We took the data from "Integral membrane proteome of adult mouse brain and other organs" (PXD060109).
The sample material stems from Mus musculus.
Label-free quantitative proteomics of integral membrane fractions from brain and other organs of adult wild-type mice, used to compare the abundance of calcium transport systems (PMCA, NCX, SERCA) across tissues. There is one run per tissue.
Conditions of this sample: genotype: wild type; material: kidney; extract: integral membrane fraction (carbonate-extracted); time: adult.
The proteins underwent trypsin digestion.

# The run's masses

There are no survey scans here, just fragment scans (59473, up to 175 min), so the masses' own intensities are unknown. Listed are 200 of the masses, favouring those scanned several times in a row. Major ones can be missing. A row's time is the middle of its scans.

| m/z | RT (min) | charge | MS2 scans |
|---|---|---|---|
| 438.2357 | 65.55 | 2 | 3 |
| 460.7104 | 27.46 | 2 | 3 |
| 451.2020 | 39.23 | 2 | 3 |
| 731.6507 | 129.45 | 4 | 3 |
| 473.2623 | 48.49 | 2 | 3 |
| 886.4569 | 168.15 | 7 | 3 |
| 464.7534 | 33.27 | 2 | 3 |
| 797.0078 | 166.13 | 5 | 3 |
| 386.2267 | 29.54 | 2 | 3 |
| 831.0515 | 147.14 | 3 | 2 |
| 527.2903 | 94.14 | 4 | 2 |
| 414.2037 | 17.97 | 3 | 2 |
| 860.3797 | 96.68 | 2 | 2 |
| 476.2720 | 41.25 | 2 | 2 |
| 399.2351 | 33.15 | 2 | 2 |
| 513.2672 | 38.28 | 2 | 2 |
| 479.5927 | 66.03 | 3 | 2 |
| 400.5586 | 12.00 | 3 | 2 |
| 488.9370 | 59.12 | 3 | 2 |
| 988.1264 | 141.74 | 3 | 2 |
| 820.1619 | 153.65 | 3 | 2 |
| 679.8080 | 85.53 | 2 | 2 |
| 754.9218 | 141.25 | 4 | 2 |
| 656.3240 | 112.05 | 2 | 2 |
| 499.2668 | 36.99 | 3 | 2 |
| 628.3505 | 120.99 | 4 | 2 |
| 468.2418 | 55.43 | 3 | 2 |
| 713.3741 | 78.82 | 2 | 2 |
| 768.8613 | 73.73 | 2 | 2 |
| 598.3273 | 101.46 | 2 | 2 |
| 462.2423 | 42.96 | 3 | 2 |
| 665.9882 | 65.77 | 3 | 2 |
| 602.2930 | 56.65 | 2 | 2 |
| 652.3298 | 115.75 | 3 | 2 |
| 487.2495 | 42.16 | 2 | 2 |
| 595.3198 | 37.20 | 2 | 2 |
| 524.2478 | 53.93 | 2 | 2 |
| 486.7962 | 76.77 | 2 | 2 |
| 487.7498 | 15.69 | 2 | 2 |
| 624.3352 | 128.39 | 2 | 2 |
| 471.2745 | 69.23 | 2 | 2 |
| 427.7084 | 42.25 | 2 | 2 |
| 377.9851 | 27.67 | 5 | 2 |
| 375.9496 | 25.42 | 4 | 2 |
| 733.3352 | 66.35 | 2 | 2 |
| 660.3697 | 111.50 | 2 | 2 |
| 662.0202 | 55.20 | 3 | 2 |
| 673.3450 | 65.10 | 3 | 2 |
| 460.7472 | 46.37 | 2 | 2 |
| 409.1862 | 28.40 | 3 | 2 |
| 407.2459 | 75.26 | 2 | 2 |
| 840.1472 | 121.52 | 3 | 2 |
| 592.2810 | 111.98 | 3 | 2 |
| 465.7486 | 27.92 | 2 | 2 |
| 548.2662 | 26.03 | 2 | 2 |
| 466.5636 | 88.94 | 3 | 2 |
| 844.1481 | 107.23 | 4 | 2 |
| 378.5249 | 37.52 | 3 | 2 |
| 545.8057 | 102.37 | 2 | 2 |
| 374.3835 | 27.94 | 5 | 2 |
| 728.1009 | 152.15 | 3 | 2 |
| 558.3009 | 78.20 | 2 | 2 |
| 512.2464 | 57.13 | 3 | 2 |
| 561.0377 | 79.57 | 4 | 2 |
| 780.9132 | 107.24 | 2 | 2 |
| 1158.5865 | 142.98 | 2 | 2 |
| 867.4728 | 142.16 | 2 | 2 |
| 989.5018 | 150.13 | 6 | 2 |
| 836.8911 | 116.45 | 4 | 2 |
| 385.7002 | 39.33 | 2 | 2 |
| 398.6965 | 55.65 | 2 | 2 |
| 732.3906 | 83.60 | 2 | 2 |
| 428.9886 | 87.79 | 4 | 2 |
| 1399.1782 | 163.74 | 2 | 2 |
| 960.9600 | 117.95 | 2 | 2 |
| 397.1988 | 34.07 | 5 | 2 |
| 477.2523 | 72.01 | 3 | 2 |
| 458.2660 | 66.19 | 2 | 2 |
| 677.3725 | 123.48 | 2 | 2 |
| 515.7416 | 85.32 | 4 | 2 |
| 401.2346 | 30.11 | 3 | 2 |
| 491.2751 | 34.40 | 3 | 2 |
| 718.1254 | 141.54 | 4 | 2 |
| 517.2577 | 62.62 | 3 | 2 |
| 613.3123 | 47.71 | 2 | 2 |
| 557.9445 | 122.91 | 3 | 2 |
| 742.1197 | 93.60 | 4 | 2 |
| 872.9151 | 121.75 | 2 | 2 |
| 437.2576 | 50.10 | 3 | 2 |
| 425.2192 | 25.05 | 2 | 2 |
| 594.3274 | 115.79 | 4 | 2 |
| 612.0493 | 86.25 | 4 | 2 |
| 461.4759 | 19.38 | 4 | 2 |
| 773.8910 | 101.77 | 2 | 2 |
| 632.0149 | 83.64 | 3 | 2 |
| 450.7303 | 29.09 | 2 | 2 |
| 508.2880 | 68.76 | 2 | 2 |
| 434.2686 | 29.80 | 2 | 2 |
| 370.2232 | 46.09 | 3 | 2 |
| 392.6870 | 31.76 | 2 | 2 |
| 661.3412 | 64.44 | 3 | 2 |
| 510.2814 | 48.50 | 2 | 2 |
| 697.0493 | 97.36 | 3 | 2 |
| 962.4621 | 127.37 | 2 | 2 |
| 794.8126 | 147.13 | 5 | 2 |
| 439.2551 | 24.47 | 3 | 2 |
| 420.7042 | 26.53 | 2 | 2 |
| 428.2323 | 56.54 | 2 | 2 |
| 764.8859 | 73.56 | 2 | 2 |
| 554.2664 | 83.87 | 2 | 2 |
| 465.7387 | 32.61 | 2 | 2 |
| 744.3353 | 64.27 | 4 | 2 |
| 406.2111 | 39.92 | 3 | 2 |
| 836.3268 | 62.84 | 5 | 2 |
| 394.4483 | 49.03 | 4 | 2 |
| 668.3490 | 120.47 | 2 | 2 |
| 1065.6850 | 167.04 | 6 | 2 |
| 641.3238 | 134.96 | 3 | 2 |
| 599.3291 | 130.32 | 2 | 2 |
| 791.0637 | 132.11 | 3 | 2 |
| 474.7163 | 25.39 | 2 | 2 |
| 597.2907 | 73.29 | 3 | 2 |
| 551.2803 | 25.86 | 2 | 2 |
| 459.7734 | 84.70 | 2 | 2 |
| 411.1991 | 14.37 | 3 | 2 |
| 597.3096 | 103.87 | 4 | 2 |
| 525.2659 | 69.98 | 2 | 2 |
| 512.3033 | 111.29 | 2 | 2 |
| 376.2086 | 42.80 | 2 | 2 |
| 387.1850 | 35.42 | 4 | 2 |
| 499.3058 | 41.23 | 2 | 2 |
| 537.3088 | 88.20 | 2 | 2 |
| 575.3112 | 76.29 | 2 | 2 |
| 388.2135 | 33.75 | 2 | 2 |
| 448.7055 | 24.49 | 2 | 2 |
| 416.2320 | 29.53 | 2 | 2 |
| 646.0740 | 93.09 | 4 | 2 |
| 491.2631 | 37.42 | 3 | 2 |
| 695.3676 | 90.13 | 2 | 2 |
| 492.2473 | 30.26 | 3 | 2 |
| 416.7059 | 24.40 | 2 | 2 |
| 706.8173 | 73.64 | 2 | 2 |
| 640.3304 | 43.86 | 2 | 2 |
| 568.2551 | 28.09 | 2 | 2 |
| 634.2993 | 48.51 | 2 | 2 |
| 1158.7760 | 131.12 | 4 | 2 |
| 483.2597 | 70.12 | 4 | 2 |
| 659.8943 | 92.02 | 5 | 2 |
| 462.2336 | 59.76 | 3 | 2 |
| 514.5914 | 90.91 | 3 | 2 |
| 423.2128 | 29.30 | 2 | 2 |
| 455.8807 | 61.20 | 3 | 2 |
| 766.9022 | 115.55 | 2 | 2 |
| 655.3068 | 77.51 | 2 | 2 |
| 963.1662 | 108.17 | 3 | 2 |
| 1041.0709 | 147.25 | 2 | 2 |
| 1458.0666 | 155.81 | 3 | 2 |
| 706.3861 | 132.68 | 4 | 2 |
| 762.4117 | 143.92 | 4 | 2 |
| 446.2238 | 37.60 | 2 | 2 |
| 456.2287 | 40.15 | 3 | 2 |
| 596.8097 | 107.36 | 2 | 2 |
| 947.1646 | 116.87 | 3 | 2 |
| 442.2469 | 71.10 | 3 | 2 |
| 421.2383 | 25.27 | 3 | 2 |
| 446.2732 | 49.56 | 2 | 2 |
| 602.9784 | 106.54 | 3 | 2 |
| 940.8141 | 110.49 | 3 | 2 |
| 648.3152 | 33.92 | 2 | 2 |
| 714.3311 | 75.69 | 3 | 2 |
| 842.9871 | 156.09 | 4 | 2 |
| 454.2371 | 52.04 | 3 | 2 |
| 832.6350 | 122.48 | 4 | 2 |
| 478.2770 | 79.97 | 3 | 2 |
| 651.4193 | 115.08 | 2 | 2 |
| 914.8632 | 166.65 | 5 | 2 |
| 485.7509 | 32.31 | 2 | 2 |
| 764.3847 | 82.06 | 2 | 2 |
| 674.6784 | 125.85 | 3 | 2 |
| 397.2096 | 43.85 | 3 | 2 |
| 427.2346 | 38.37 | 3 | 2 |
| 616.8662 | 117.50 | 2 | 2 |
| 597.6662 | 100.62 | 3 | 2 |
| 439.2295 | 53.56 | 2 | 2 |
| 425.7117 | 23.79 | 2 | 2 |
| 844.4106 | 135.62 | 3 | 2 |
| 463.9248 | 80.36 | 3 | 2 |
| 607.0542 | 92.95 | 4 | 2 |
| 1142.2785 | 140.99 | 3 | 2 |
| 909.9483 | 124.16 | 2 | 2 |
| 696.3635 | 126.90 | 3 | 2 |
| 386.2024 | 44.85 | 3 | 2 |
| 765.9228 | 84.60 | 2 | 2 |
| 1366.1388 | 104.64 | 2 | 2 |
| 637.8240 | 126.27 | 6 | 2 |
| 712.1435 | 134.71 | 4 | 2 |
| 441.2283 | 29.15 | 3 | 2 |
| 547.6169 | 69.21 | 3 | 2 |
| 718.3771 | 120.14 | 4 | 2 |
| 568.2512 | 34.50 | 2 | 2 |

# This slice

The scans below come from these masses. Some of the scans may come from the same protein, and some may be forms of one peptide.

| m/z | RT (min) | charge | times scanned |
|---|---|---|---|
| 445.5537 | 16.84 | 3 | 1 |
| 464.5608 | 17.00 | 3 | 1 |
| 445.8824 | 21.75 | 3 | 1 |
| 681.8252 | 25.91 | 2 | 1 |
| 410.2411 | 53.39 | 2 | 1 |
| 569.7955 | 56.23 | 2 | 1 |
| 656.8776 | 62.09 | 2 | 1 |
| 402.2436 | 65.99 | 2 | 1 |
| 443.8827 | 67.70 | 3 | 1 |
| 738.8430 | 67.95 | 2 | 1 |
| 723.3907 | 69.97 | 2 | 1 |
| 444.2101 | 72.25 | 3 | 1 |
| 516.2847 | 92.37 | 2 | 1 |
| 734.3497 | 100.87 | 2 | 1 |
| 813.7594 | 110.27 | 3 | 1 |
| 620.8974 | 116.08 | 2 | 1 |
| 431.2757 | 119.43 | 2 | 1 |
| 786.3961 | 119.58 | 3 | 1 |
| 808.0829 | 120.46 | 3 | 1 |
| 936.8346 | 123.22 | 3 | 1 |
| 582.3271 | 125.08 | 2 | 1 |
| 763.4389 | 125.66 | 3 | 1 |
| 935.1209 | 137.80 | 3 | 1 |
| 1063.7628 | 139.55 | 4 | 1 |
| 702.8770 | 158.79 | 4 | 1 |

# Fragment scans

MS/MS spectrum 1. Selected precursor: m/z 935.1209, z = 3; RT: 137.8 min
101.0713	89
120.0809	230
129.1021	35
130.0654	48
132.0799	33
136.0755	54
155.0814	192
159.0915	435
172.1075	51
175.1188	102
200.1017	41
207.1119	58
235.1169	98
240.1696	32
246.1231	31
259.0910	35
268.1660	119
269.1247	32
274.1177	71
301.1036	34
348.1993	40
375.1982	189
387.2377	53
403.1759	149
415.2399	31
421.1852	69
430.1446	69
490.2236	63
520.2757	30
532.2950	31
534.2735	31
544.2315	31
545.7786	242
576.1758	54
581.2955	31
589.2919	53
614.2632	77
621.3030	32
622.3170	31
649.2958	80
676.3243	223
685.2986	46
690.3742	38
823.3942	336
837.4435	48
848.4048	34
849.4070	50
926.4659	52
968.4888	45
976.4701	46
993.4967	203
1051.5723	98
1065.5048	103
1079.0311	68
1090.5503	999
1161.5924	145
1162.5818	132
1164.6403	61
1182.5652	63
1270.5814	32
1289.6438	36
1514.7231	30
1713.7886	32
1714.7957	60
Best candidate: FSWLDPHLWSSGTQAPGLFSVDAER
P(correct): 0.99
Source protein: Protein amnionless (Amn, Q99JB7)
Matched peaks:
mz,ion
101.0713,immonium Q
120.0809,immonium F
155.0814,PG internal
159.0915,immonium W
172.1075,QA-CO internal
175.1188,y1
200.1017,QA internal
207.1119,a2
235.1169,PH internal
246.1231,SW-CO internal
268.1660,PGL internal
274.1177,SW internal
348.1993,PHL internal
375.1982,y3
403.1759,b3-H2O
421.1852,b3
490.2236,y4
534.2735,b4
545.7786,y10^2+
581.2955,y11^2+
589.2919,y5
621.3030,a5
649.2958,b5
676.3243,y6
823.3942,y7
848.4048,b15-H2O^2+
976.4701,y9-NH3
993.4967,y9
1090.5503,y10
1161.5924,y11
1182.5652,b9
1289.6438,y12
1713.7886,b15
1714.7957,b15 M+1

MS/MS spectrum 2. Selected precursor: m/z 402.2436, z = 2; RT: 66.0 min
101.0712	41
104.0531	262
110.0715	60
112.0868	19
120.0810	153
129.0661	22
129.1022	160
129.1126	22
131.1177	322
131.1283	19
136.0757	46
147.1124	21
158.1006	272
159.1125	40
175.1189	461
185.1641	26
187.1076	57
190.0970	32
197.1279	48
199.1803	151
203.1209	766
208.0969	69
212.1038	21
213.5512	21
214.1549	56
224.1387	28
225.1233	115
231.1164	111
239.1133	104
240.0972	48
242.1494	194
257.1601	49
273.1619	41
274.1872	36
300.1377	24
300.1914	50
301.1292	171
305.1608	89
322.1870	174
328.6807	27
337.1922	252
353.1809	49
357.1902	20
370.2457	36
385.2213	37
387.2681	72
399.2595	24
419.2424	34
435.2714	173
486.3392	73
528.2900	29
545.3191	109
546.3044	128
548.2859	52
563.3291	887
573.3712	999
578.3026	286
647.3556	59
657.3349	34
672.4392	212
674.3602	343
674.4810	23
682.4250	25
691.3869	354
Best candidate: MVSVLVR
P(correct): 0.99
Source protein: Protein amnionless (Amn, Q99JB7)
Matched peaks:
mz,ion
104.0531,immonium M
112.0868,immonium R-NH3
129.1126,immonium R
175.1189,y1
203.1209,a2
231.1164,b2
257.1601,y2-NH3
274.1872,y2
300.1377,b3-H2O
300.1914,SVL internal
370.2457,y3-NH3
387.2681,y3
399.2595,VSVL internal
486.3392,y4
573.3712,y5
672.4392,y6

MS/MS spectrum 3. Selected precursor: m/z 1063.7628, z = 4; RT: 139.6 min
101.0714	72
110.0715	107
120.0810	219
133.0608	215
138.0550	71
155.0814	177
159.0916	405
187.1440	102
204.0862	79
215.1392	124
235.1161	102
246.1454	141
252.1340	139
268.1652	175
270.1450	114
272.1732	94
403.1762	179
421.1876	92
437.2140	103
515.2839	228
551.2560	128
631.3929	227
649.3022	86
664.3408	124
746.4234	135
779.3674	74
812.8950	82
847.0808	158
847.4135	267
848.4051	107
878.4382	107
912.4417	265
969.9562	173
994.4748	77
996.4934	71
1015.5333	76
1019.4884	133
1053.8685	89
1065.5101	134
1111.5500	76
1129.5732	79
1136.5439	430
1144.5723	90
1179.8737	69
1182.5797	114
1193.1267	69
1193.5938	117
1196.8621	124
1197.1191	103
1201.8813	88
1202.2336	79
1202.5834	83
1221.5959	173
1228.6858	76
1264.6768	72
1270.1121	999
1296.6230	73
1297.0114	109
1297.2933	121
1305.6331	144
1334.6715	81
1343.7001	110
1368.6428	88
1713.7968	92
Against scan 1, this peptide measures about 1448.68 Da heavier. Shared peaks include scan 1's b3, b5, b9 and b15. Moved by the same mass, divided by the ion's charge: that scan's y10^2+ to 1270.1121 (y22^2+ here), y11^2+ to 1305.6331 (y23^2+ here).
Best candidate: FSWLDPHLWSSGTQAPGLFSVDAERVPC(+57.02)SYDDVLFPR
P(correct): 0.90
Source protein: Protein amnionless (Amn, Q99JB7)
Matched peaks:
mz,ion
101.0714,immonium Q
110.0715,immonium H
120.0810,immonium F
155.0814,PG internal
159.0916,immonium W
268.1652,PGL internal
272.1732,y2
403.1762,b3-H2O
421.1876,b3
631.3929,y5
649.3022,b5
746.4234,y6
812.8950,b14-H2O^2+
847.0808,y22^3+
847.4135,y22^3+ M+1
848.4051,b15-H2O^2+
912.4417,y15^2+
969.9562,y16^2+
994.4748,b27^3+
996.4934,b8
1019.4884,y17^2+
1111.5500,y9
1136.5439,y19^2+
1182.5797,b9
1221.5959,y21^2+
1270.1121,y22^2+
1296.6230,y23-H2O^2+
1305.6331,y23^2+
1368.6428,y11
1713.7968,b15

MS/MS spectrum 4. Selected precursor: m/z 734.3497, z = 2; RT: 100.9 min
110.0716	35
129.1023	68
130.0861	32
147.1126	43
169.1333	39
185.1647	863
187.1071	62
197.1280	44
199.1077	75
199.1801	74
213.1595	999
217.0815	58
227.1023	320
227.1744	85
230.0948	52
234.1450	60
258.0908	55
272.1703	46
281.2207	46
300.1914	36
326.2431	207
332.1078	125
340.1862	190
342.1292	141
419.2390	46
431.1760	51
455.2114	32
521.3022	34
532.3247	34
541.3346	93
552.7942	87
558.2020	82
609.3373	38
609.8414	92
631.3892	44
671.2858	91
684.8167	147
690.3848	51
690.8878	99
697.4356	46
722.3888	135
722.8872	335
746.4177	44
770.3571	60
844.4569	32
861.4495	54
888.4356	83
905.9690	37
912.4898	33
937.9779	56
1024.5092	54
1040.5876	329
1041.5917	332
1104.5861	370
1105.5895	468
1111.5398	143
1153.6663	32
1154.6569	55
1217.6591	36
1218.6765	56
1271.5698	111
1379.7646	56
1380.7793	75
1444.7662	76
Against scan 3, the neutral mass is about 2784.34 Da lighter. Recurring here: that scan's y2, y5, y6 and y9.
Best candidate: VPC(+57.02)SYDDVLFPR
P(correct): 0.90
Source protein: Protein amnionless (Amn, Q99JB7)
Matched peaks:
mz,ion
169.1333,a2
197.1280,b2
272.1703,y2
419.2390,y3
532.3247,y4
631.3892,y5
684.8167,y11^2+
746.4177,y6
861.4495,y7
1024.5092,y8
1111.5398,y9
1271.5698,y10
Probable co-eluting peptide: VLIVSEDPELPYM(+15.99)RPPLSK, charge 3, m/z 733.73; its peaks: y1 147.1126, b2 213.1595, y2 234.1450, b3 326.2431, y5 541.3346, y6 697.4356, y9 1104.5861

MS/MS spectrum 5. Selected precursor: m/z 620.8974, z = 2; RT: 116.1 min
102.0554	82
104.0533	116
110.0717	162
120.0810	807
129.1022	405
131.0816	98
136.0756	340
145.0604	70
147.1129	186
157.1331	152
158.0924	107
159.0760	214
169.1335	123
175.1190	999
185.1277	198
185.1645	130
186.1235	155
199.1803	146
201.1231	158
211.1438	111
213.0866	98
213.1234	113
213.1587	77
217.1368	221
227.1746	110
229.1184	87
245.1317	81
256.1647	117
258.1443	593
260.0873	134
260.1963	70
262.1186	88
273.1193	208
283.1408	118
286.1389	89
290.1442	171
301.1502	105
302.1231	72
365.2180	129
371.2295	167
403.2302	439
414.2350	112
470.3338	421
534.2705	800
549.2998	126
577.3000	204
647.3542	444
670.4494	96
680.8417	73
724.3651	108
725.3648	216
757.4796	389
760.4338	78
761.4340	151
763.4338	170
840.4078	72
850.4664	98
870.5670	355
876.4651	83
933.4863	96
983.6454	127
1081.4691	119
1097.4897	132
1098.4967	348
Best candidate: SAVIISSLPLIK
P(correct): 0.99
Source protein: unspecific monooxygenase (Cyp2j13, Q3UNV4)
Matched peaks:
mz,ion
129.1022,y1-H2O
131.0816,a2
147.1129,y1
159.0760,b2
258.1443,b3
260.1963,y2
371.2295,b4
470.3338,y4
670.4494,y6
757.4796,y7
870.5670,y8
983.6454,y9
Probable co-eluting peptide: LAALNPESNTSGLDIFAK, charge 3, m/z 621.00; its peaks: b2 185.1277, b3 256.1647, y3 365.2180, y7 763.4338, y8 850.4664

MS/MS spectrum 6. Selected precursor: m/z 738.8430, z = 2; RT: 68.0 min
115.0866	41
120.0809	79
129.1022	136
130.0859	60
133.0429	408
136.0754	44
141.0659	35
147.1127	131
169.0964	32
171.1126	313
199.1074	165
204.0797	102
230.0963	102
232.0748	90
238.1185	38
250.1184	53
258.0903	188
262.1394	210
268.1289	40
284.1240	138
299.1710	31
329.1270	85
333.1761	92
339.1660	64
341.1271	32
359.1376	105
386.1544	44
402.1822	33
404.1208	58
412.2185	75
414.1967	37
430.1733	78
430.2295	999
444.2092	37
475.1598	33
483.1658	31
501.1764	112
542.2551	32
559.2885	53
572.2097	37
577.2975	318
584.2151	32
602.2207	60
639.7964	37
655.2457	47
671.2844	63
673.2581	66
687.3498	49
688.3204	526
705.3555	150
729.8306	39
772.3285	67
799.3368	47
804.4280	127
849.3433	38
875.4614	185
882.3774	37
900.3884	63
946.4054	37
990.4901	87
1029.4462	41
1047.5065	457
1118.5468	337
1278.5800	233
Best candidate: TPC(+57.02)AGDAVQFPADK
P(correct): 0.99
Source protein: Protein amnionless (Amn, Q99JB7)
Matched peaks:
mz,ion
120.0809,immonium F
129.1022,y1-H2O
130.0859,y1-NH3
133.0429,immonium C(cam)
147.1127,y1
169.0964,PA internal
171.1126,a2
199.1074,b2
204.0797,C(+57.02)A-CO internal
230.0963,PC(+57.02)-CO internal
232.0748,C(+57.02)A internal
258.0903,PC(+57.02) internal
262.1394,y2
284.1240,PAD internal
299.1710,AVQ internal
329.1270,PC(+57.02)A internal
333.1761,y3
341.1271,b3-H2O
359.1376,b3
402.1822,a4
404.1208,C(+57.02)AGD internal
412.2185,y4-H2O
414.1967,DAVQ internal
430.1733,b4
430.2295,y4
501.1764,PC(+57.02)AGD internal
559.2885,y5-H2O
572.2097,PC(+57.02)AGDA internal
577.2975,y5
584.2151,b6-H2O
602.2207,b6
639.7964,y12^2+
655.2457,b7-H2O
673.2581,b7
687.3498,y6-H2O
688.3204,y13^2+
705.3555,y6
729.8306,precursor-H2O^2+
772.3285,b8
804.4280,y7
875.4614,y8
882.3774,b9-H2O
900.3884,b9
990.4901,y9
1029.4462,b10-H2O
1047.5065,y10
1118.5468,y11
1278.5800,y12

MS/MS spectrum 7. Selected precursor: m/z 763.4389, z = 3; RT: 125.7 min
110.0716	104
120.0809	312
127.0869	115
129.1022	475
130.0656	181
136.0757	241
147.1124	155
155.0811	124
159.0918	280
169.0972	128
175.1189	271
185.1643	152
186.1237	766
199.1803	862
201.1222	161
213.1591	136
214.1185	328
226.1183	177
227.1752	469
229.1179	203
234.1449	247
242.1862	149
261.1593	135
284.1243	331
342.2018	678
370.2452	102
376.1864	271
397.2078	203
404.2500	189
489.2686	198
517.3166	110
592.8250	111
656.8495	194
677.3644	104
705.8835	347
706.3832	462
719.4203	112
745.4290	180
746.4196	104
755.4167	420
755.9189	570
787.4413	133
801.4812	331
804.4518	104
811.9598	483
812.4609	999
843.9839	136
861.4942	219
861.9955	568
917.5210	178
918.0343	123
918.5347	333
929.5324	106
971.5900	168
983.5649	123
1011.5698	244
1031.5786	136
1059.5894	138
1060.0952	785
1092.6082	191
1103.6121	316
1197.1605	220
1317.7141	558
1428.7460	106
Best candidate: LLDLFLKQPQYQGLQVAVSK
P(correct): 0.99
Source protein: Protein amnionless (Amn, Q99JB7)
Matched peaks:
mz,ion
120.0809,immonium F
129.1022,y1-H2O
136.0757,immonium Y
147.1124,y1
199.1803,a2
227.1752,b2
234.1449,y2
342.2018,b3
370.2452,LKQ internal
376.1864,DLF internal
404.2500,y4
489.2686,LDLF internal
517.3166,FLKQ internal
787.4413,y14^2+
801.4812,y8
843.9839,y15^2+
917.5210,y16^2+
929.5324,y9
971.5900,b8
1031.5786,y18^2+
1092.6082,y10
1317.7141,y12
1428.7460,y13-NH3

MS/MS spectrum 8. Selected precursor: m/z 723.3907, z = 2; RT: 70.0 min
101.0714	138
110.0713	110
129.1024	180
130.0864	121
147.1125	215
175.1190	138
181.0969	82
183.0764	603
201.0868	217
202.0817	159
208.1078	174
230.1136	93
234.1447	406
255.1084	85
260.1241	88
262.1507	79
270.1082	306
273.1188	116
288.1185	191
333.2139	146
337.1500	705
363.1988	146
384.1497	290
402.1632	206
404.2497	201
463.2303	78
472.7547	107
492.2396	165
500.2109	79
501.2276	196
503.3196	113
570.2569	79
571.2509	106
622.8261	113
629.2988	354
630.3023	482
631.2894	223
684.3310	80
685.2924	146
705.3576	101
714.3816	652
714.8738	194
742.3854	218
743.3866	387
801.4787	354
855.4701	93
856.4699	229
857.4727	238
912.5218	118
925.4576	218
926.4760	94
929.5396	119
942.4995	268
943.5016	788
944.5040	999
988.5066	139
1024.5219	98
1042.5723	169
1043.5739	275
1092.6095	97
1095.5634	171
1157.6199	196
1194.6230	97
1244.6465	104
Relative to scan 7, this peptide measures about 842.53 Da lighter. Shared peaks include scan 7's y1, y2, y4, y8, y9 and y10.
Best candidate: QPQYQGLQVAVSK
P(correct): 0.99
Source protein: Protein amnionless (Amn, Q99JB7)
Matched peaks:
mz,ion
101.0714,a1
129.1024,y1-H2O
130.0864,y1-NH3
147.1125,y1
208.1078,b2-H2O
234.1447,y2
333.2139,y3
337.1500,b3-NH3
404.2497,y4
500.2109,b4-NH3
503.3196,y5
685.2924,b6-NH3
714.3816,precursor-H2O^2+
714.8738,precursor-NH3^2+
801.4787,y8
912.5218,y9-NH3
925.4576,b8-H2O
929.5396,y9
1024.5219,b9-H2O
1092.6095,y10
1095.5634,b10-H2O
1194.6230,b11-H2O

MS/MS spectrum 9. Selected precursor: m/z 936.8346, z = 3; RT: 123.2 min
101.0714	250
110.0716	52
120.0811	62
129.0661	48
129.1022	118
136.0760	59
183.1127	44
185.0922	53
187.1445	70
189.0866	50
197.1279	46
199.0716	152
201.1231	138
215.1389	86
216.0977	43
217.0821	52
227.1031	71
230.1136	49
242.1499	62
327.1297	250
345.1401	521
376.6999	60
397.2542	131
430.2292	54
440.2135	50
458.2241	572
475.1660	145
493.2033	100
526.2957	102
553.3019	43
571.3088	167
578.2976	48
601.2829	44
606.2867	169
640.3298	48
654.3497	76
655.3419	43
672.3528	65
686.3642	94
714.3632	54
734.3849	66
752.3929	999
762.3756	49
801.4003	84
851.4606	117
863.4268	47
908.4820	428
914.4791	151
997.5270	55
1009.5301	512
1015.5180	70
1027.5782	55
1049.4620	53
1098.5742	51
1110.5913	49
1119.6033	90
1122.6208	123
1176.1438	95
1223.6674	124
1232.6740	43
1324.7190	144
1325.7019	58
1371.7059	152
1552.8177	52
Best candidate: DTQLITVDEKLDITTLTGVPEEHIK
P(correct): 0.99
Source protein: NADH dehydrogenase [ubiquinone] iron-sulfur protein 4, mitochondrial (Ndufs4, Q9CXZ1)
Matched peaks:
mz,ion
101.0714,immonium Q
110.0716,immonium H
129.1022,y1-H2O
183.1127,TV-H2O internal
187.1445,IT-CO internal
189.0866,a2
197.1279,VP internal
199.0716,b2-H2O
201.1231,TV internal
215.1389,IT internal
217.0821,b2
227.1031,PE internal
230.1136,TQ internal
242.1499,QL internal
327.1297,b3-H2O
345.1401,b3
376.6999,y6^2+
397.2542,y3
430.2292,a4
440.2135,b4-H2O
458.2241,b4
493.2033,PEEH internal
526.2957,y4
553.3019,b5-H2O
571.3088,b5
606.2867,PEEHI internal
654.3497,b6-H2O
655.3419,y5
672.3528,b6
686.3642,b12^2+
734.3849,y6-H2O
752.3929,y6
851.4606,y7
908.4820,y8
1009.5301,y9
1110.5913,y20-H2O^2+
1119.6033,y20^2+
1122.6208,y10
1176.1438,y21^2+
1223.6674,y11
1232.6740,y22^2+
1324.7190,y12
1371.7059,b12
1552.8177,y14

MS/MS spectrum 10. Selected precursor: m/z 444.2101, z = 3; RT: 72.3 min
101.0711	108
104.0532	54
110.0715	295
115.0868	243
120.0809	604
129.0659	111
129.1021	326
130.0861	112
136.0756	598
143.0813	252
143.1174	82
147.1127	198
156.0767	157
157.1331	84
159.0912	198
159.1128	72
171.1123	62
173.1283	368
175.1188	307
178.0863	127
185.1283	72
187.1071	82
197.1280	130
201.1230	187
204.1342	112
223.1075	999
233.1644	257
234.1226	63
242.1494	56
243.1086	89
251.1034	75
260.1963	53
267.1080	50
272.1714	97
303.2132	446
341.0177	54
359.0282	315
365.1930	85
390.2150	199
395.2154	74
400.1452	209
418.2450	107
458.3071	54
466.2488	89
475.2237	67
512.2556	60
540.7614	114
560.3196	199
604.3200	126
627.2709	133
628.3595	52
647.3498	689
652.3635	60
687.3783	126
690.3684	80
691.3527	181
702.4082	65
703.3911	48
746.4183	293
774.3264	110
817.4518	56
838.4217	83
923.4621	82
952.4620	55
Best candidate: SYGANFSWN(+0.98)KR
P(correct): 0.99
Source protein: NADH dehydrogenase [ubiquinone] iron-sulfur protein 4, mitochondrial (Ndufs4, Q9CXZ1)
Matched peaks:
mz,ion
120.0809,immonium F
136.0756,immonium Y
159.0912,immonium W
175.1188,y1
223.1075,a2
243.1086,GAN internal
251.1034,b2
303.2132,y2
418.2450,y3
512.2556,y8^2+
540.7614,y9^2+
604.3200,y4
691.3527,y5
838.4217,y6
952.4620,y7

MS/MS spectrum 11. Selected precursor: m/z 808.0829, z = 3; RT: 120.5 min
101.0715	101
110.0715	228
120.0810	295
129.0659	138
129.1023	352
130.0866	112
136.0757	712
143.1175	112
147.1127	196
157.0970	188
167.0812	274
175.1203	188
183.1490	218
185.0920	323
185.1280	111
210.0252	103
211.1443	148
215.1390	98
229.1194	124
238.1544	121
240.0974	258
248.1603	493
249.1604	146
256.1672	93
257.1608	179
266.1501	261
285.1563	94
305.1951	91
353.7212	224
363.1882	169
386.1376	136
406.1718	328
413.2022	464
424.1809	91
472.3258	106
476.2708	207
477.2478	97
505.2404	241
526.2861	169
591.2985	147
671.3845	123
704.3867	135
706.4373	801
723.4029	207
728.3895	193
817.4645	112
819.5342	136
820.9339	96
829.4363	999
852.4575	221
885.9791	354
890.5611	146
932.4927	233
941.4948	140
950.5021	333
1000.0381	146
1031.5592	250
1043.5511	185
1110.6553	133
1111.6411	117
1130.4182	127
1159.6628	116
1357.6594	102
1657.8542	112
Best candidate: (-17.03)-QQPSVELPDSAQKVDILDIDTK
P(correct): 0.99
Source protein: Protein amnionless (Amn, Q99JB7)
Matched peaks:
mz,ion
101.0715,immonium Q
129.1023,y1-H2O
130.0866,y1-NH3
147.1127,y1
157.0970,PS-CO internal
167.0812,PS-H2O internal
183.1490,LP-CO internal
185.0920,PS internal
211.1443,LP internal
229.1194,VE internal
240.0974,b2
248.1603,y2
257.1608,QK internal
363.1882,y3
406.1718,b4-H2O
413.2022,PSVE internal
424.1809,b4
476.2708,y4
505.2404,b5-H2O
526.2861,PSVEL internal
591.2985,y5
704.3867,y6
723.4029,y13^2+
728.3895,y20^3+
817.4645,y7
820.9339,y15-NH3^2+
829.4363,y15^2+
885.9791,y16^2+
932.4927,y8
941.4948,y17-H2O^2+
950.5021,y17^2+
1000.0381,y18^2+
1031.5592,y9
1043.5511,y19^2+
1159.6628,y10
1657.8542,y15

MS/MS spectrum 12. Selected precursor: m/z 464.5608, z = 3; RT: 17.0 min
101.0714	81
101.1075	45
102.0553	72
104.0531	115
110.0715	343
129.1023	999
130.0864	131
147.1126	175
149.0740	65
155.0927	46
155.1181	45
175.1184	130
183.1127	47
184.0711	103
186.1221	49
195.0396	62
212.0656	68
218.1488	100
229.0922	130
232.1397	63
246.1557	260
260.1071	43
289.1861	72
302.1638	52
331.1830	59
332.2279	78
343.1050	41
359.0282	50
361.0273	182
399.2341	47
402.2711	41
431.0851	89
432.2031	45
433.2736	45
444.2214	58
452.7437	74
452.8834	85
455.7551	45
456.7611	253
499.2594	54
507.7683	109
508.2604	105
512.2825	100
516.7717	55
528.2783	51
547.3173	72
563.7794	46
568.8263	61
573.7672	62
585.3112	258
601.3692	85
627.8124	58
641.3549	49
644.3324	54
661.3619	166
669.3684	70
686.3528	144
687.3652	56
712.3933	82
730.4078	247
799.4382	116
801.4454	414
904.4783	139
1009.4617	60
Best candidate: NNMQSGVNNTK(+57.02)K
P(correct): 0.90
Source protein: NADH dehydrogenase [ubiquinone] iron-sulfur protein 4, mitochondrial (Ndufs4, Q9CXZ1)
Matched peaks:
mz,ion
101.0714,immonium Q
101.1075,immonium K
104.0531,immonium M
129.1023,y1-H2O
130.0864,y1-NH3
147.1126,y1
212.0656,b2-NH3
229.0922,b2
331.1830,y5^2+
332.2279,y2
343.1050,b3-NH3
433.2736,y3
452.7437,y8^2+
507.7683,y9-H2O^2+
508.2604,y9-NH3^2+
516.7717,y9^2+
547.3173,y4
644.3324,y5-NH3
661.3619,y5
799.4382,y7-H2O
904.4783,y8

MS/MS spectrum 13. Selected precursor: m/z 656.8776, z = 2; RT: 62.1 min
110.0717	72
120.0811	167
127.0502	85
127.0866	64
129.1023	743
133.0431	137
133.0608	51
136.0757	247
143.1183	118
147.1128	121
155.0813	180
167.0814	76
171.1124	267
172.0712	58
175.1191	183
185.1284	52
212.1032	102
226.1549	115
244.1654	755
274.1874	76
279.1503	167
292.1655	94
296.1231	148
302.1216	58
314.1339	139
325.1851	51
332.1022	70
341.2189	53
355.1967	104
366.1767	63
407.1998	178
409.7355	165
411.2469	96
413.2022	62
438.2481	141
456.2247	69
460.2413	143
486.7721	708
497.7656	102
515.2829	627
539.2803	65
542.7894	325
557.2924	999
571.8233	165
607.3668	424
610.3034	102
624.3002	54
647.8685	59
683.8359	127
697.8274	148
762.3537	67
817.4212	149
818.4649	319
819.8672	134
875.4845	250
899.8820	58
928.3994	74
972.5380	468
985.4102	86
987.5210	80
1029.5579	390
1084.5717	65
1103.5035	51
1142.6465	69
Best candidate: VALGPGPNPVHVR
P(correct): 0.99
Source protein: Protein amnionless (Amn, Q99JB7)
Matched peaks:
mz,ion
110.0717,immonium H
143.1183,a2
171.1124,b2
175.1191,y1
212.1032,GPG internal
274.1874,y2
325.1851,LGPG internal
341.2189,b4
366.1767,PGPN internal
409.7355,y7^2+
411.2469,y3
438.2481,y8^2+
486.7721,y9^2+
515.2829,y10^2+
571.8233,y11^2+
607.3668,y5
647.8685,precursor-H2O^2+
818.4649,y7
875.4845,y8
972.5380,y9
1029.5579,y10
1142.6465,y11

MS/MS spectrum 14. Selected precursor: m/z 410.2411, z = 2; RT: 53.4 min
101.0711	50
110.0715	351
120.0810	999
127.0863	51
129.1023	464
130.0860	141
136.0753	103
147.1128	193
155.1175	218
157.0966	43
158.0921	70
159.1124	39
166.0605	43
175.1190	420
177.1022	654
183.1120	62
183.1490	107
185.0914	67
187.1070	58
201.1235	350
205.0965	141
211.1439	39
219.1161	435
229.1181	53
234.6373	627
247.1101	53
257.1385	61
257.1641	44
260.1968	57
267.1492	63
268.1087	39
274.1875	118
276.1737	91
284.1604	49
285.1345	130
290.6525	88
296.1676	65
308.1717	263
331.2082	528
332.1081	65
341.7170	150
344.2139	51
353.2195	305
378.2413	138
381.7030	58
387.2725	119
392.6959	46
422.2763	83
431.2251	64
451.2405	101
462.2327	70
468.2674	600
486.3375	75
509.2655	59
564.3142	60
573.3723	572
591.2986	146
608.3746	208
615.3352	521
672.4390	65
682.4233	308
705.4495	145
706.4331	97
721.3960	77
Compared with scan 2, the neutral mass is about 16.00 Da heavier. Shared peaks include scan 2's y1, y2, y3, y4, y5 and y6. Moved by the same mass: that scan's b2 to 247.1101.
Best candidate: M(+15.99)VSVLVR
P(correct): 0.99
Source protein: Protein amnionless (Amn, Q99JB7)
Matched peaks:
mz,ion
158.0921,y1-NH3
175.1190,y1
183.1120,b2-CH4SO
219.1161,a2
247.1101,b2
257.1641,y2-NH3
274.1875,y2
378.2413,precursor-CH4SO^2+
387.2725,y3
486.3375,y4
573.3723,y5
672.4390,y6

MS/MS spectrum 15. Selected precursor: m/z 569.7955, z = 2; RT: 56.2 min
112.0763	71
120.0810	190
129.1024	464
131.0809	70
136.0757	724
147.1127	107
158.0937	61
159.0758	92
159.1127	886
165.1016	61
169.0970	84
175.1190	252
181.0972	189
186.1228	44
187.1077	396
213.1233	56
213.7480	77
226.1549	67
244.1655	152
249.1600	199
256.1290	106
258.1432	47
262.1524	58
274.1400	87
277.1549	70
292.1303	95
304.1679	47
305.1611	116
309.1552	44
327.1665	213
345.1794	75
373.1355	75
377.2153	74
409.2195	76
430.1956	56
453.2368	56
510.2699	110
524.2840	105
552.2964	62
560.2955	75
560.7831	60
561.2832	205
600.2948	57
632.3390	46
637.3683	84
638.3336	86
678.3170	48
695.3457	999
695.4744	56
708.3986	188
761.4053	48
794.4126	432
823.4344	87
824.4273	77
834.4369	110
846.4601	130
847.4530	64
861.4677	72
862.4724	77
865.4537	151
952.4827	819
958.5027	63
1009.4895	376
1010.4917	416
Best candidate: SVSAVGQTFSR
P(correct): 0.99
Source protein: Protein amnionless (Amn, Q99JB7)
Matched peaks:
mz,ion
120.0810,immonium F
131.0809,SA-CO internal
158.0937,y1-NH3
159.0758,SA internal
159.1127,a2
169.0970,b2-H2O
175.1190,y1
187.1077,b2
256.1290,b3-H2O
258.1432,VSA internal
262.1524,y2
274.1400,b3
327.1665,b4-H2O
345.1794,b4
409.2195,y3
510.2699,y4
560.7831,precursor-H2O^2+
561.2832,precursor-NH3^2+
638.3336,y5
678.3170,y6-NH3
695.3457,y6
794.4126,y7
847.4530,y8-H2O
865.4537,y8
952.4827,y9

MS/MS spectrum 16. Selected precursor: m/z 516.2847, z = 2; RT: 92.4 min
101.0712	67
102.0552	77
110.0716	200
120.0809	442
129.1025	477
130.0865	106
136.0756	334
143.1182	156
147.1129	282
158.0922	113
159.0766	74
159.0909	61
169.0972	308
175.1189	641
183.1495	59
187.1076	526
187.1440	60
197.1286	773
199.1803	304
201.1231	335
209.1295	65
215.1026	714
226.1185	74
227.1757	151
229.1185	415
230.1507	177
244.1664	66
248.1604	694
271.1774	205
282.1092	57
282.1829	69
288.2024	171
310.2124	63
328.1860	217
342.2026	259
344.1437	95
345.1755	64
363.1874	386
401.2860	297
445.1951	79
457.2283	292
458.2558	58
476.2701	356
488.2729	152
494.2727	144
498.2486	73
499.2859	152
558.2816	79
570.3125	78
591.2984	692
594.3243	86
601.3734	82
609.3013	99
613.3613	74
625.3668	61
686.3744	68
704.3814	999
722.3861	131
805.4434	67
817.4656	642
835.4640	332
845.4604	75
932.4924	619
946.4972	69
Relative to scan 11, this peptide measures about 1390.67 Da lighter. Recurring here: that scan's y1, y2, y3, y4, y5, y6, y7 and y8.
Best candidate: VDILDIDTK
P(correct): 0.99
Source protein: Protein amnionless (Amn, Q99JB7)
Matched peaks:
mz,ion
129.1025,y1-H2O
130.0865,y1-NH3
147.1129,y1
187.1076,a2
199.1803,IL-CO internal
201.1231,DI-CO internal
215.1026,b2
227.1757,IL internal
229.1185,DI internal
230.1507,y2-H2O
248.1604,y2
328.1860,b3
342.2026,DIL internal
344.1437,DID internal
345.1755,y3-H2O
363.1874,y3
445.1951,DIDT internal
457.2283,DILD internal
458.2558,y4-H2O
476.2701,y4
591.2984,y5
686.3744,y6-H2O
704.3814,y6
817.4656,y7
932.4924,y8

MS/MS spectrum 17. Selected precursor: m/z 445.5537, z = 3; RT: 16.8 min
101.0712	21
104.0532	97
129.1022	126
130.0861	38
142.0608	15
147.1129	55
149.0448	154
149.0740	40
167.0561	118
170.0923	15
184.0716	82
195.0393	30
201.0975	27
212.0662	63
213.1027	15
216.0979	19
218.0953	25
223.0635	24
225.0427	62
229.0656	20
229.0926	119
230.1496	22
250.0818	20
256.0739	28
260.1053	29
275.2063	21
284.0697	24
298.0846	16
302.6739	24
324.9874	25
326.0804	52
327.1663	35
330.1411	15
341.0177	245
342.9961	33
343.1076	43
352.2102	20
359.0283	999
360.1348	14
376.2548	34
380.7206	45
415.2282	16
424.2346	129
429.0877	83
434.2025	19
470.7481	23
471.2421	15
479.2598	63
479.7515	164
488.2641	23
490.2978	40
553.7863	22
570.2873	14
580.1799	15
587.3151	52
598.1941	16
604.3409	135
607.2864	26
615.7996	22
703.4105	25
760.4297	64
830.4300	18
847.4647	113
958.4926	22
Relative to scan 12, this peptide measures about 57.02 Da lighter. Recurring here: scan 12's b2 and y1. Shifted by that mass, divided by the ion's charge: scan 12's y2 to 275.2063, y3 to 376.2548, y4 to 490.2978, y5 to 604.3409, y5^2+ to 302.6739.
Best candidate: NNMQSGVNNTKK
P(correct): 0.99
Source protein: NADH dehydrogenase [ubiquinone] iron-sulfur protein 4, mitochondrial (Ndufs4, Q9CXZ1)
Matched peaks:
mz,ion
101.0712,immonium Q
104.0532,immonium M
129.1022,y1-H2O
130.0861,y1-NH3
147.1129,y1
201.0975,a2
212.0662,b2-NH3
229.0926,b2
275.2063,y2
302.6739,y5^2+
330.1411,NNT internal
343.1076,b3-NH3
352.2102,y6^2+
360.1348,b3
376.2548,y3
380.7206,y7^2+
415.2282,y8-H2O^2+
424.2346,y8^2+
479.2598,y9-H2O^2+
479.7515,y9-NH3^2+
488.2641,y9^2+
490.2978,y4
553.7863,y10^2+
587.3151,y5-NH3
604.3409,y5
703.4105,y6
760.4297,y7
830.4300,y8-NH3
847.4647,y8
958.4926,y9-NH3

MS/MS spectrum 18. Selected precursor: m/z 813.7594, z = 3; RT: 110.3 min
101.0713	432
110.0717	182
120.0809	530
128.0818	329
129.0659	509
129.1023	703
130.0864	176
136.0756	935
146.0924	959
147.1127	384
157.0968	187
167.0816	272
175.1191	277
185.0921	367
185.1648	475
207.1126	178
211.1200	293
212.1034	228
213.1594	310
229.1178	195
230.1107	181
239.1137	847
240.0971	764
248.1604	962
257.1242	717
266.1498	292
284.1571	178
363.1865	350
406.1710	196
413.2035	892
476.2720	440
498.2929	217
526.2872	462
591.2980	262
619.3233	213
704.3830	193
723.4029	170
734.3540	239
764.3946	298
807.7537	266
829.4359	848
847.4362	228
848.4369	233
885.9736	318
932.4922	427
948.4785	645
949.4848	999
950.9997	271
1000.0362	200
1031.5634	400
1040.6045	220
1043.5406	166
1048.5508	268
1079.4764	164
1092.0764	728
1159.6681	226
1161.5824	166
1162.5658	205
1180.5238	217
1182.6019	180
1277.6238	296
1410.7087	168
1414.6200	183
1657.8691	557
Relative to scan 11, the neutral mass is about 17.03 Da heavier. Recurring here: that scan's y8, y9, y13^2+, y15, y15^2+, y16^2+, y18^2+ and y19^2+. Moved by the same mass: scan 11's b2 to 257.1242.
Best candidate: QQPSVELPDSAQKVDILDIDTK
P(correct): 0.99
Source protein: Protein amnionless (Amn, Q99JB7)
Matched peaks:
mz,ion
101.0713,a1
129.1023,y1-H2O
130.0864,y1-NH3
147.1127,y1
157.0968,PS-CO internal
167.0816,PS-H2O internal
185.0921,PS internal
229.1178,VE internal
239.1137,b2-H2O
240.0971,b2-NH3
248.1604,y2
257.1242,b2
363.1865,y3
413.2035,PSVE internal
476.2720,y4
526.2872,PSVEL internal
591.2980,y5
704.3830,y6
723.4029,y13^2+
764.3946,b7-H2O
807.7537,precursor-H2O^3+
829.4359,y15^2+
885.9736,y16^2+
932.4922,y8
1000.0362,y18^2+
1031.5634,y9
1043.5406,y19^2+
1092.0764,y20^2+
1657.8691,y15
Probable co-eluting peptide: DAYDNVTLDMELAR, charge 2, m/z 813.38; its peaks: y1 175.1191, y5 619.3233, y6 734.3540, y7 847.4362, y8 948.4785

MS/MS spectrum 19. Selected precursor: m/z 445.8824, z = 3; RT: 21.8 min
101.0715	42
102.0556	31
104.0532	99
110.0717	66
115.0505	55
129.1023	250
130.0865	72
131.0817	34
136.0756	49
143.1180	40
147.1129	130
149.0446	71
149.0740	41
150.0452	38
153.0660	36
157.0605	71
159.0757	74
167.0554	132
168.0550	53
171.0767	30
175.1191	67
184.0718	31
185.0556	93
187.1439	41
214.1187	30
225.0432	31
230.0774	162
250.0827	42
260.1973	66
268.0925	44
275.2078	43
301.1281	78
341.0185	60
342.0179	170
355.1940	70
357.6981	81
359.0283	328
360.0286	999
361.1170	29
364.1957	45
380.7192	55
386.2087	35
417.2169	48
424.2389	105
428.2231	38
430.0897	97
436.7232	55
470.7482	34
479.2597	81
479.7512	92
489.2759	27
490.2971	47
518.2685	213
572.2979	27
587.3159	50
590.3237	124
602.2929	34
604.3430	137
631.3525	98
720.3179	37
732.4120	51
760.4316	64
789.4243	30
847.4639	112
Against scan 17, this peptide measures about 0.99 Da heavier. Recurring here: scan 17's y1, y2, y4, y5, y7, y7^2+, y8 and y8^2+. Shifted by that mass: scan 17's b2 to 230.0774, b3 to 361.1170.
Best candidate: NN(+0.98)MQSGVNNTKK
P(correct): 0.60
Other possibilities: N(+0.98)NMQSGVNNTKK - 0.35
Source protein: NADH dehydrogenase [ubiquinone] iron-sulfur protein 4, mitochondrial (Ndufs4, Q9CXZ1)
Matched peaks (best match):
mz,ion
101.0715,immonium Q
104.0532,immonium M
129.1023,y1-H2O
130.0865,y1-NH3
147.1129,y1
230.0774,b2
275.2078,y2
361.1170,b3
380.7192,y7^2+
424.2389,y8^2+
479.2597,y9-H2O^2+
479.7512,y9-NH3^2+
490.2971,y4
587.3159,y5-NH3
602.2929,y11-H2O^2+
604.3430,y5
760.4316,y7
847.4639,y8

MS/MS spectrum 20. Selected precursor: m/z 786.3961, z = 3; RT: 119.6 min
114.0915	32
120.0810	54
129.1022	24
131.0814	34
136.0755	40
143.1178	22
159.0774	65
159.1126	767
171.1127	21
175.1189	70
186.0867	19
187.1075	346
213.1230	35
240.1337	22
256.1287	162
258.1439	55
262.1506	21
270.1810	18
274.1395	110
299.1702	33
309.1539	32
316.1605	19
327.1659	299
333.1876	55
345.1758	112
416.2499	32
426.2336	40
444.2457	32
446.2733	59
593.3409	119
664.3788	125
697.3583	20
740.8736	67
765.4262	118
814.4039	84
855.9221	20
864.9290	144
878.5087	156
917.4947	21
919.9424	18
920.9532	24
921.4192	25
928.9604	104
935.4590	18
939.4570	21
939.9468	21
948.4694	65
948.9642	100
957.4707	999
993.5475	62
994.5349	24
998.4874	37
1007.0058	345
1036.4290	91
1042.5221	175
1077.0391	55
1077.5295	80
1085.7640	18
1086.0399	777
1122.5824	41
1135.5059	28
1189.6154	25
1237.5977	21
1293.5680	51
Against scan 15, the neutral mass is about 1218.59 Da heavier. Recurring here: that scan's b2, b3, b4, y1 and y2.
Best candidate: SVSAVGQTFSRDEDLTAFLASR
P(correct): 0.99
Source protein: Protein amnionless (Amn, Q99JB7)
Matched peaks:
mz,ion
120.0810,immonium F
131.0814,SA-CO internal
143.1178,AV-CO internal
159.0774,SA internal
159.1126,a2
171.1127,AV internal
175.1189,y1
186.0867,GQ internal
187.1075,b2
240.1337,VSA-H2O internal
256.1287,b3-H2O
258.1439,VSA internal
262.1506,y2
274.1395,b3
316.1605,y3-NH3
327.1659,b4-H2O
333.1876,y3
345.1758,b4
416.2499,a5
426.2336,b5-H2O
444.2457,b5
446.2733,y4
593.3409,y5
664.3788,y6
697.3583,y12^2+
740.8736,y13^2+
765.4262,y7
814.4039,y14^2+
855.9221,y15-H2O^2+
864.9290,y15^2+
878.5087,y8
928.9604,y16^2+
948.4694,y17-H2O^2+
948.9642,y17-NH3^2+
957.4707,y17^2+
998.4874,y18-NH3^2+
1007.0058,y18^2+
1042.5221,y19^2+
1077.0391,y20-H2O^2+
1077.5295,y20-NH3^2+
1086.0399,y20^2+
1122.5824,y10
1237.5977,y11

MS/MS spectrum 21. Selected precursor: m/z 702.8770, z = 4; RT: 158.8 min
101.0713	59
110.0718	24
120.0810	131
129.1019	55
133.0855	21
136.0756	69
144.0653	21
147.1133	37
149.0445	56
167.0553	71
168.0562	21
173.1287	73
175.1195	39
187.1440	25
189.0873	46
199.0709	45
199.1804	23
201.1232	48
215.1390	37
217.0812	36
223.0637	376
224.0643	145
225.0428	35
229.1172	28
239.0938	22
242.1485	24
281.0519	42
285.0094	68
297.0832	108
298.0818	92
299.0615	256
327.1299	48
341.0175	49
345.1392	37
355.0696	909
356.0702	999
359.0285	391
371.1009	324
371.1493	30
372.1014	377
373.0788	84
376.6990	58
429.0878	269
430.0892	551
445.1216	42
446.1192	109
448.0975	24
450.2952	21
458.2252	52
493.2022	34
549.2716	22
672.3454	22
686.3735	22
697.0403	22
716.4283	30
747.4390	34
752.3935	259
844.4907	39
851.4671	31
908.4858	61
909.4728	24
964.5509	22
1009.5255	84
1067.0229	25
The same neutral mass as scan 9, in a different charge state, but 36 min later. Shared peaks include scan 9's b3, b4, b6, y6, y6^2+, y7, y8 and y9.
Best candidate: DTQLITVDEKLDITTLTGVPEEHIK
P(correct): 0.90
Source protein: NADH dehydrogenase [ubiquinone] iron-sulfur protein 4, mitochondrial (Ndufs4, Q9CXZ1)
Matched peaks:
mz,ion
101.0713,immonium Q
110.0718,immonium H
129.1019,y1-H2O
147.1133,y1
189.0873,a2
199.0709,b2-H2O
217.0812,b2
327.1299,b3-H2O
345.1392,b3
376.6990,y6^2+
458.2252,b4
672.3454,b6
752.3935,y6
851.4671,y7
908.4858,y8
1009.5255,y9

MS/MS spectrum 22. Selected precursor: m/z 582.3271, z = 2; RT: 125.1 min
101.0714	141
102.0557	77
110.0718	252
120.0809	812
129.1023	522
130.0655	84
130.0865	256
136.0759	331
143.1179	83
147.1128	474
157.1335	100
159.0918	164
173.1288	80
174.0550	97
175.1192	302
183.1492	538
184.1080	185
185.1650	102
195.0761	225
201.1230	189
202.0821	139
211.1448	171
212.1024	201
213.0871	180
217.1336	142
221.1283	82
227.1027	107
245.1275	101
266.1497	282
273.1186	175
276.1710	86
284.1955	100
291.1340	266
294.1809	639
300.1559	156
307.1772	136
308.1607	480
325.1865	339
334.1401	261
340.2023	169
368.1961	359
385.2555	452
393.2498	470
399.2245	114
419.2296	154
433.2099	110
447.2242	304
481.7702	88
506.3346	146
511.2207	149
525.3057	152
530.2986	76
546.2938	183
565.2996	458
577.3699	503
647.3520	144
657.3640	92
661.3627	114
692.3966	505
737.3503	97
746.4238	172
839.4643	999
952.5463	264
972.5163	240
Best candidate: NPIFDAIVFK
P(correct): 0.99
Source protein: Protein amnionless (Amn, Q99JB7)
Matched peaks:
mz,ion
120.0809,immonium F
129.1023,y1-H2O
130.0865,y1-NH3
147.1128,y1
183.1492,PI-CO internal
184.1080,a2
195.0761,b2-NH3
211.1448,PI internal
212.1024,b2
276.1710,y2-H2O
284.1955,AIV internal
294.1809,y2
300.1559,DAI internal
307.1772,b3-H2O
308.1607,b3-NH3
325.1865,b3
334.1401,FDA internal
393.2498,y3
399.2245,DAIV internal
447.2242,IFDA internal
506.3346,y4
525.3057,y9^2+
577.3699,y5
657.3640,PIFDAI internal
692.3966,y6
839.4643,y7
952.5463,y8

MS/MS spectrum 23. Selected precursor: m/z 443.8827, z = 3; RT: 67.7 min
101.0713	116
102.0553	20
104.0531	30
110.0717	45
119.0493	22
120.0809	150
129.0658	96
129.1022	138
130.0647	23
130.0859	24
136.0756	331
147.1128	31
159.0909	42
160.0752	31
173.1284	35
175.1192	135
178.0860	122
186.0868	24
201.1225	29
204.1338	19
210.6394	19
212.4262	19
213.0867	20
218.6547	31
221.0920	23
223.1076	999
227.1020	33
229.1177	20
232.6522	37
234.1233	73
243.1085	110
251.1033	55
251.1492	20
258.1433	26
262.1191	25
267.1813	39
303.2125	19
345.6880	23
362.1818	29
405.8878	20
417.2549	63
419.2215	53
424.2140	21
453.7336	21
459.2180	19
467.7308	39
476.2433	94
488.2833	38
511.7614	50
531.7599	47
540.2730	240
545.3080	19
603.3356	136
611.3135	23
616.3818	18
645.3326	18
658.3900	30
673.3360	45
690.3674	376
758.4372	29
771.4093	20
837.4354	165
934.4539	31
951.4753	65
Compared with scan 10, the neutral mass is about 0.98 Da lighter. Recurring here: that scan's b2, y1 and y2. Shifted by that mass: scan 10's y3 to 417.2549, y4 to 603.3356, y5 to 690.3674, y6 to 837.4354, y7 to 951.4753.
Best candidate: SYGANFSWNKR
P(correct): 0.99
Source protein: NADH dehydrogenase [ubiquinone] iron-sulfur protein 4, mitochondrial (Ndufs4, Q9CXZ1)
Matched peaks:
mz,ion
101.0713,GA-CO internal
120.0809,immonium F
129.0658,GA internal
136.0756,immonium Y
159.0909,immonium W
175.1192,y1
186.0868,AN internal
221.0920,YG internal
223.1076,a2
234.1233,NF-CO internal
243.1085,GAN internal
251.1033,b2
262.1191,NF internal
303.2125,y2
345.6880,y5^2+
417.2549,y3
419.2215,y6^2+
467.7308,y7-NH3^2+
476.2433,y7^2+
511.7614,y8^2+
531.7599,y9-NH3^2+
540.2730,y9^2+
603.3356,y4
673.3360,y5-NH3
690.3674,y5
837.4354,y6
934.4539,y7-NH3
951.4753,y7

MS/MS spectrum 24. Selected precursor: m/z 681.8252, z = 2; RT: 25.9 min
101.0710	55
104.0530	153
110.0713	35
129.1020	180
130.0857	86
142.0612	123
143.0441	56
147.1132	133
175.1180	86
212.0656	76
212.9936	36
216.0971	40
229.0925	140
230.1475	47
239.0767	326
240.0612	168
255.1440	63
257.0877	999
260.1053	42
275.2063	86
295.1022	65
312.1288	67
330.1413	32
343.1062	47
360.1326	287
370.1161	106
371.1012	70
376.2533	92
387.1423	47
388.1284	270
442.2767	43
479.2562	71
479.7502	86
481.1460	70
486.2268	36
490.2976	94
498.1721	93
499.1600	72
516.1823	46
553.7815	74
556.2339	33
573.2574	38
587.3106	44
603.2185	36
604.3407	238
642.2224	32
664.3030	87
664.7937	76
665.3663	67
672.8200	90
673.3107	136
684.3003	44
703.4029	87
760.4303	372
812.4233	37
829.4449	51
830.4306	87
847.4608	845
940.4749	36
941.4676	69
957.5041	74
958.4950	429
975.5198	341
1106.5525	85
Compared with scan 17, this peptide measures about 28.00 Da heavier. Shared peaks include that scan's y2, y3, y4, y5, y6, y7, y8 and y10^2+. Shifted by that mass: that scan's b2 to 257.0877, b3 to 388.1284.
Best candidate: (+27.99)-NNMQSGVNNTKK
P(correct): 0.65
Source protein: NADH dehydrogenase [ubiquinone] iron-sulfur protein 4, mitochondrial (Ndufs4, Q9CXZ1), if the peptide is right
Matched peaks:
mz,ion
101.0710,immonium Q
104.0530,immonium M
129.1020,y1-H2O
130.0857,y1-NH3
143.0441,b1
147.1132,y1
216.0971,QS internal
229.0925,a2
230.1475,TK internal
239.0767,b2-H2O
240.0612,b2-NH3
257.0877,b2
260.1053,MQ internal
275.2063,y2
312.1288,NNT-H2O internal
330.1413,NNT internal
360.1326,a3
370.1161,b3-H2O
371.1012,b3-NH3
376.2533,y3
388.1284,b3
479.2562,y9-H2O^2+
479.7502,y9-NH3^2+
490.2976,y4
498.1721,b4-H2O
499.1600,b4-NH3
516.1823,b4
553.7815,y10^2+
587.3106,y5-NH3
603.2185,b5
604.3407,y5
642.2224,b6-H2O
672.8200,precursor-H2O^2+
673.3107,precursor-NH3^2+
703.4029,y6
760.4303,y7
829.4449,y8-H2O
830.4306,y8-NH3
847.4608,y8
957.5041,y9-H2O
958.4950,y9-NH3
975.5198,y9
1106.5525,y10

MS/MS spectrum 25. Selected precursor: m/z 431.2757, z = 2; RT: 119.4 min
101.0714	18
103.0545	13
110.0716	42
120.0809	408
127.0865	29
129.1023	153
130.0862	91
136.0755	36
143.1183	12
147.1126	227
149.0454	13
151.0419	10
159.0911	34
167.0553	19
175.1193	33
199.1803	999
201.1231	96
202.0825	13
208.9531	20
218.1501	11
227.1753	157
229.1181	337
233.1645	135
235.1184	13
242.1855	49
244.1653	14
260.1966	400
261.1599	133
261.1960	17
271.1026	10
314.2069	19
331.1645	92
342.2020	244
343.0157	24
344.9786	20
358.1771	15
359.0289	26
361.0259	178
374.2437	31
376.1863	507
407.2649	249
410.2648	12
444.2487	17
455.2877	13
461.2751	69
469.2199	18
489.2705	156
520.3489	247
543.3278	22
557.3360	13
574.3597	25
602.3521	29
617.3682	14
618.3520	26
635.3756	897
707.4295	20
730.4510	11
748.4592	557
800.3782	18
Compared with scan 7, the neutral mass is about 1426.76 Da lighter. The peaks in common include scan 7's b2, b3 and y1.
Best candidate: LLDLFLK
P(correct): 0.99
Source protein: Protein amnionless (Amn, Q99JB7)
Matched peaks:
mz,ion
120.0809,immonium F
129.1023,y1-H2O
130.0862,y1-NH3
147.1126,y1
199.1803,a2
201.1231,LD-CO internal
227.1753,b2
229.1181,LD internal
233.1645,LF-CO internal
242.1855,y2-H2O
260.1966,y2
261.1599,LF internal
314.2069,a3
342.2020,b3
374.2437,LFL internal
376.1863,DLF internal
407.2649,y3
455.2877,b4
489.2705,LDLF internal
520.3489,y4
574.3597,a5
602.3521,b5
617.3682,y5-H2O
618.3520,y5-NH3
635.3756,y5
730.4510,y6-H2O
748.4592,y6

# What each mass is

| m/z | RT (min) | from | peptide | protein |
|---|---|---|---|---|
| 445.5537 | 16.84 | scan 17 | NNMQSGVNNTKK | Ndufs4 |
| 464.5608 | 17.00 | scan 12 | NNMQSGVNNTK(+57.02)K | Ndufs4 |
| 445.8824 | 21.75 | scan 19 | NN(+0.98)MQSGVNNTKK (site uncertain) | Ndufs4 |
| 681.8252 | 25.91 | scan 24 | (+27.99)-NNMQSGVNNTKK (uncertain) | Ndufs4, if the peptide is right |
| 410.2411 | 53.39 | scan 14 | M(+15.99)VSVLVR | Amn |
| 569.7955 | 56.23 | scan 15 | SVSAVGQTFSR | Amn |
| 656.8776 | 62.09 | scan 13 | VALGPGPNPVHVR | Amn |
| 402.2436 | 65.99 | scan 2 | MVSVLVR | Amn |
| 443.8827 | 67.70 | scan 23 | SYGANFSWNKR | Ndufs4 |
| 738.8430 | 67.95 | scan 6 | TPC(+57.02)AGDAVQFPADK | Amn |
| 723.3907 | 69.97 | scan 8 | QPQYQGLQVAVSK | Amn |
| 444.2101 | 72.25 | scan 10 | SYGANFSWN(+0.98)KR | Ndufs4 |
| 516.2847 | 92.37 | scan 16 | VDILDIDTK | Amn |
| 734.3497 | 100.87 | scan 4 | VPC(+57.02)SYDDVLFPR | Amn |
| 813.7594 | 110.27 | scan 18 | QQPSVELPDSAQKVDILDIDTK | Amn |
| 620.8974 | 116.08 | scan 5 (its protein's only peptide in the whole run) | SAVIISSLPLIK | Cyp2j13 (rests on one peptide) |
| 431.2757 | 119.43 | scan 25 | LLDLFLK | Amn |
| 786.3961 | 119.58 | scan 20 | SVSAVGQTFSRDEDLTAFLASR | Amn |
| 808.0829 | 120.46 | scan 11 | (-17.03)-QQPSVELPDSAQKVDILDIDTK | Amn |
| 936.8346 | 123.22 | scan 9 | DTQLITVDEKLDITTLTGVPEEHIK | Ndufs4 |
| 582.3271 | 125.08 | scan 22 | NPIFDAIVFK | Amn |
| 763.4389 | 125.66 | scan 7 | LLDLFLKQPQYQGLQVAVSK | Amn |
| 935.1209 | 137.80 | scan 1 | FSWLDPHLWSSGTQAPGLFSVDAER | Amn |
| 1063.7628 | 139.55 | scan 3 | FSWLDPHLWSSGTQAPGLFSVDAERVPC(+57.02)SYDDVLFPR | Amn |
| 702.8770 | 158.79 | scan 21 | DTQLITVDEKLDITTLTGVPEEHIK | Ndufs4 |

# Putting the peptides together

- Scans 1, 2, 3, 4, 6, 7, 8, 11, 13, 14, 15, 16, 18, 20, 22 and 25: 14 peptides of Protein amnionless (Amn, Q99JB7). These scans cover residues 41-61, 110-146, 152-186, 274-293 and 410-441 of its 458 residues.
- Scans 9, 10, 12, 17, 19, 21 and 23: 3 peptides of NADH dehydrogenase [ubiquinone] iron-sulfur protein 4, mitochondrial (Ndufs4, Q9CXZ1). These scans cover residues 49-73, 85-96 and 159-169 of its 175 residues. Scan 24 may belong here too.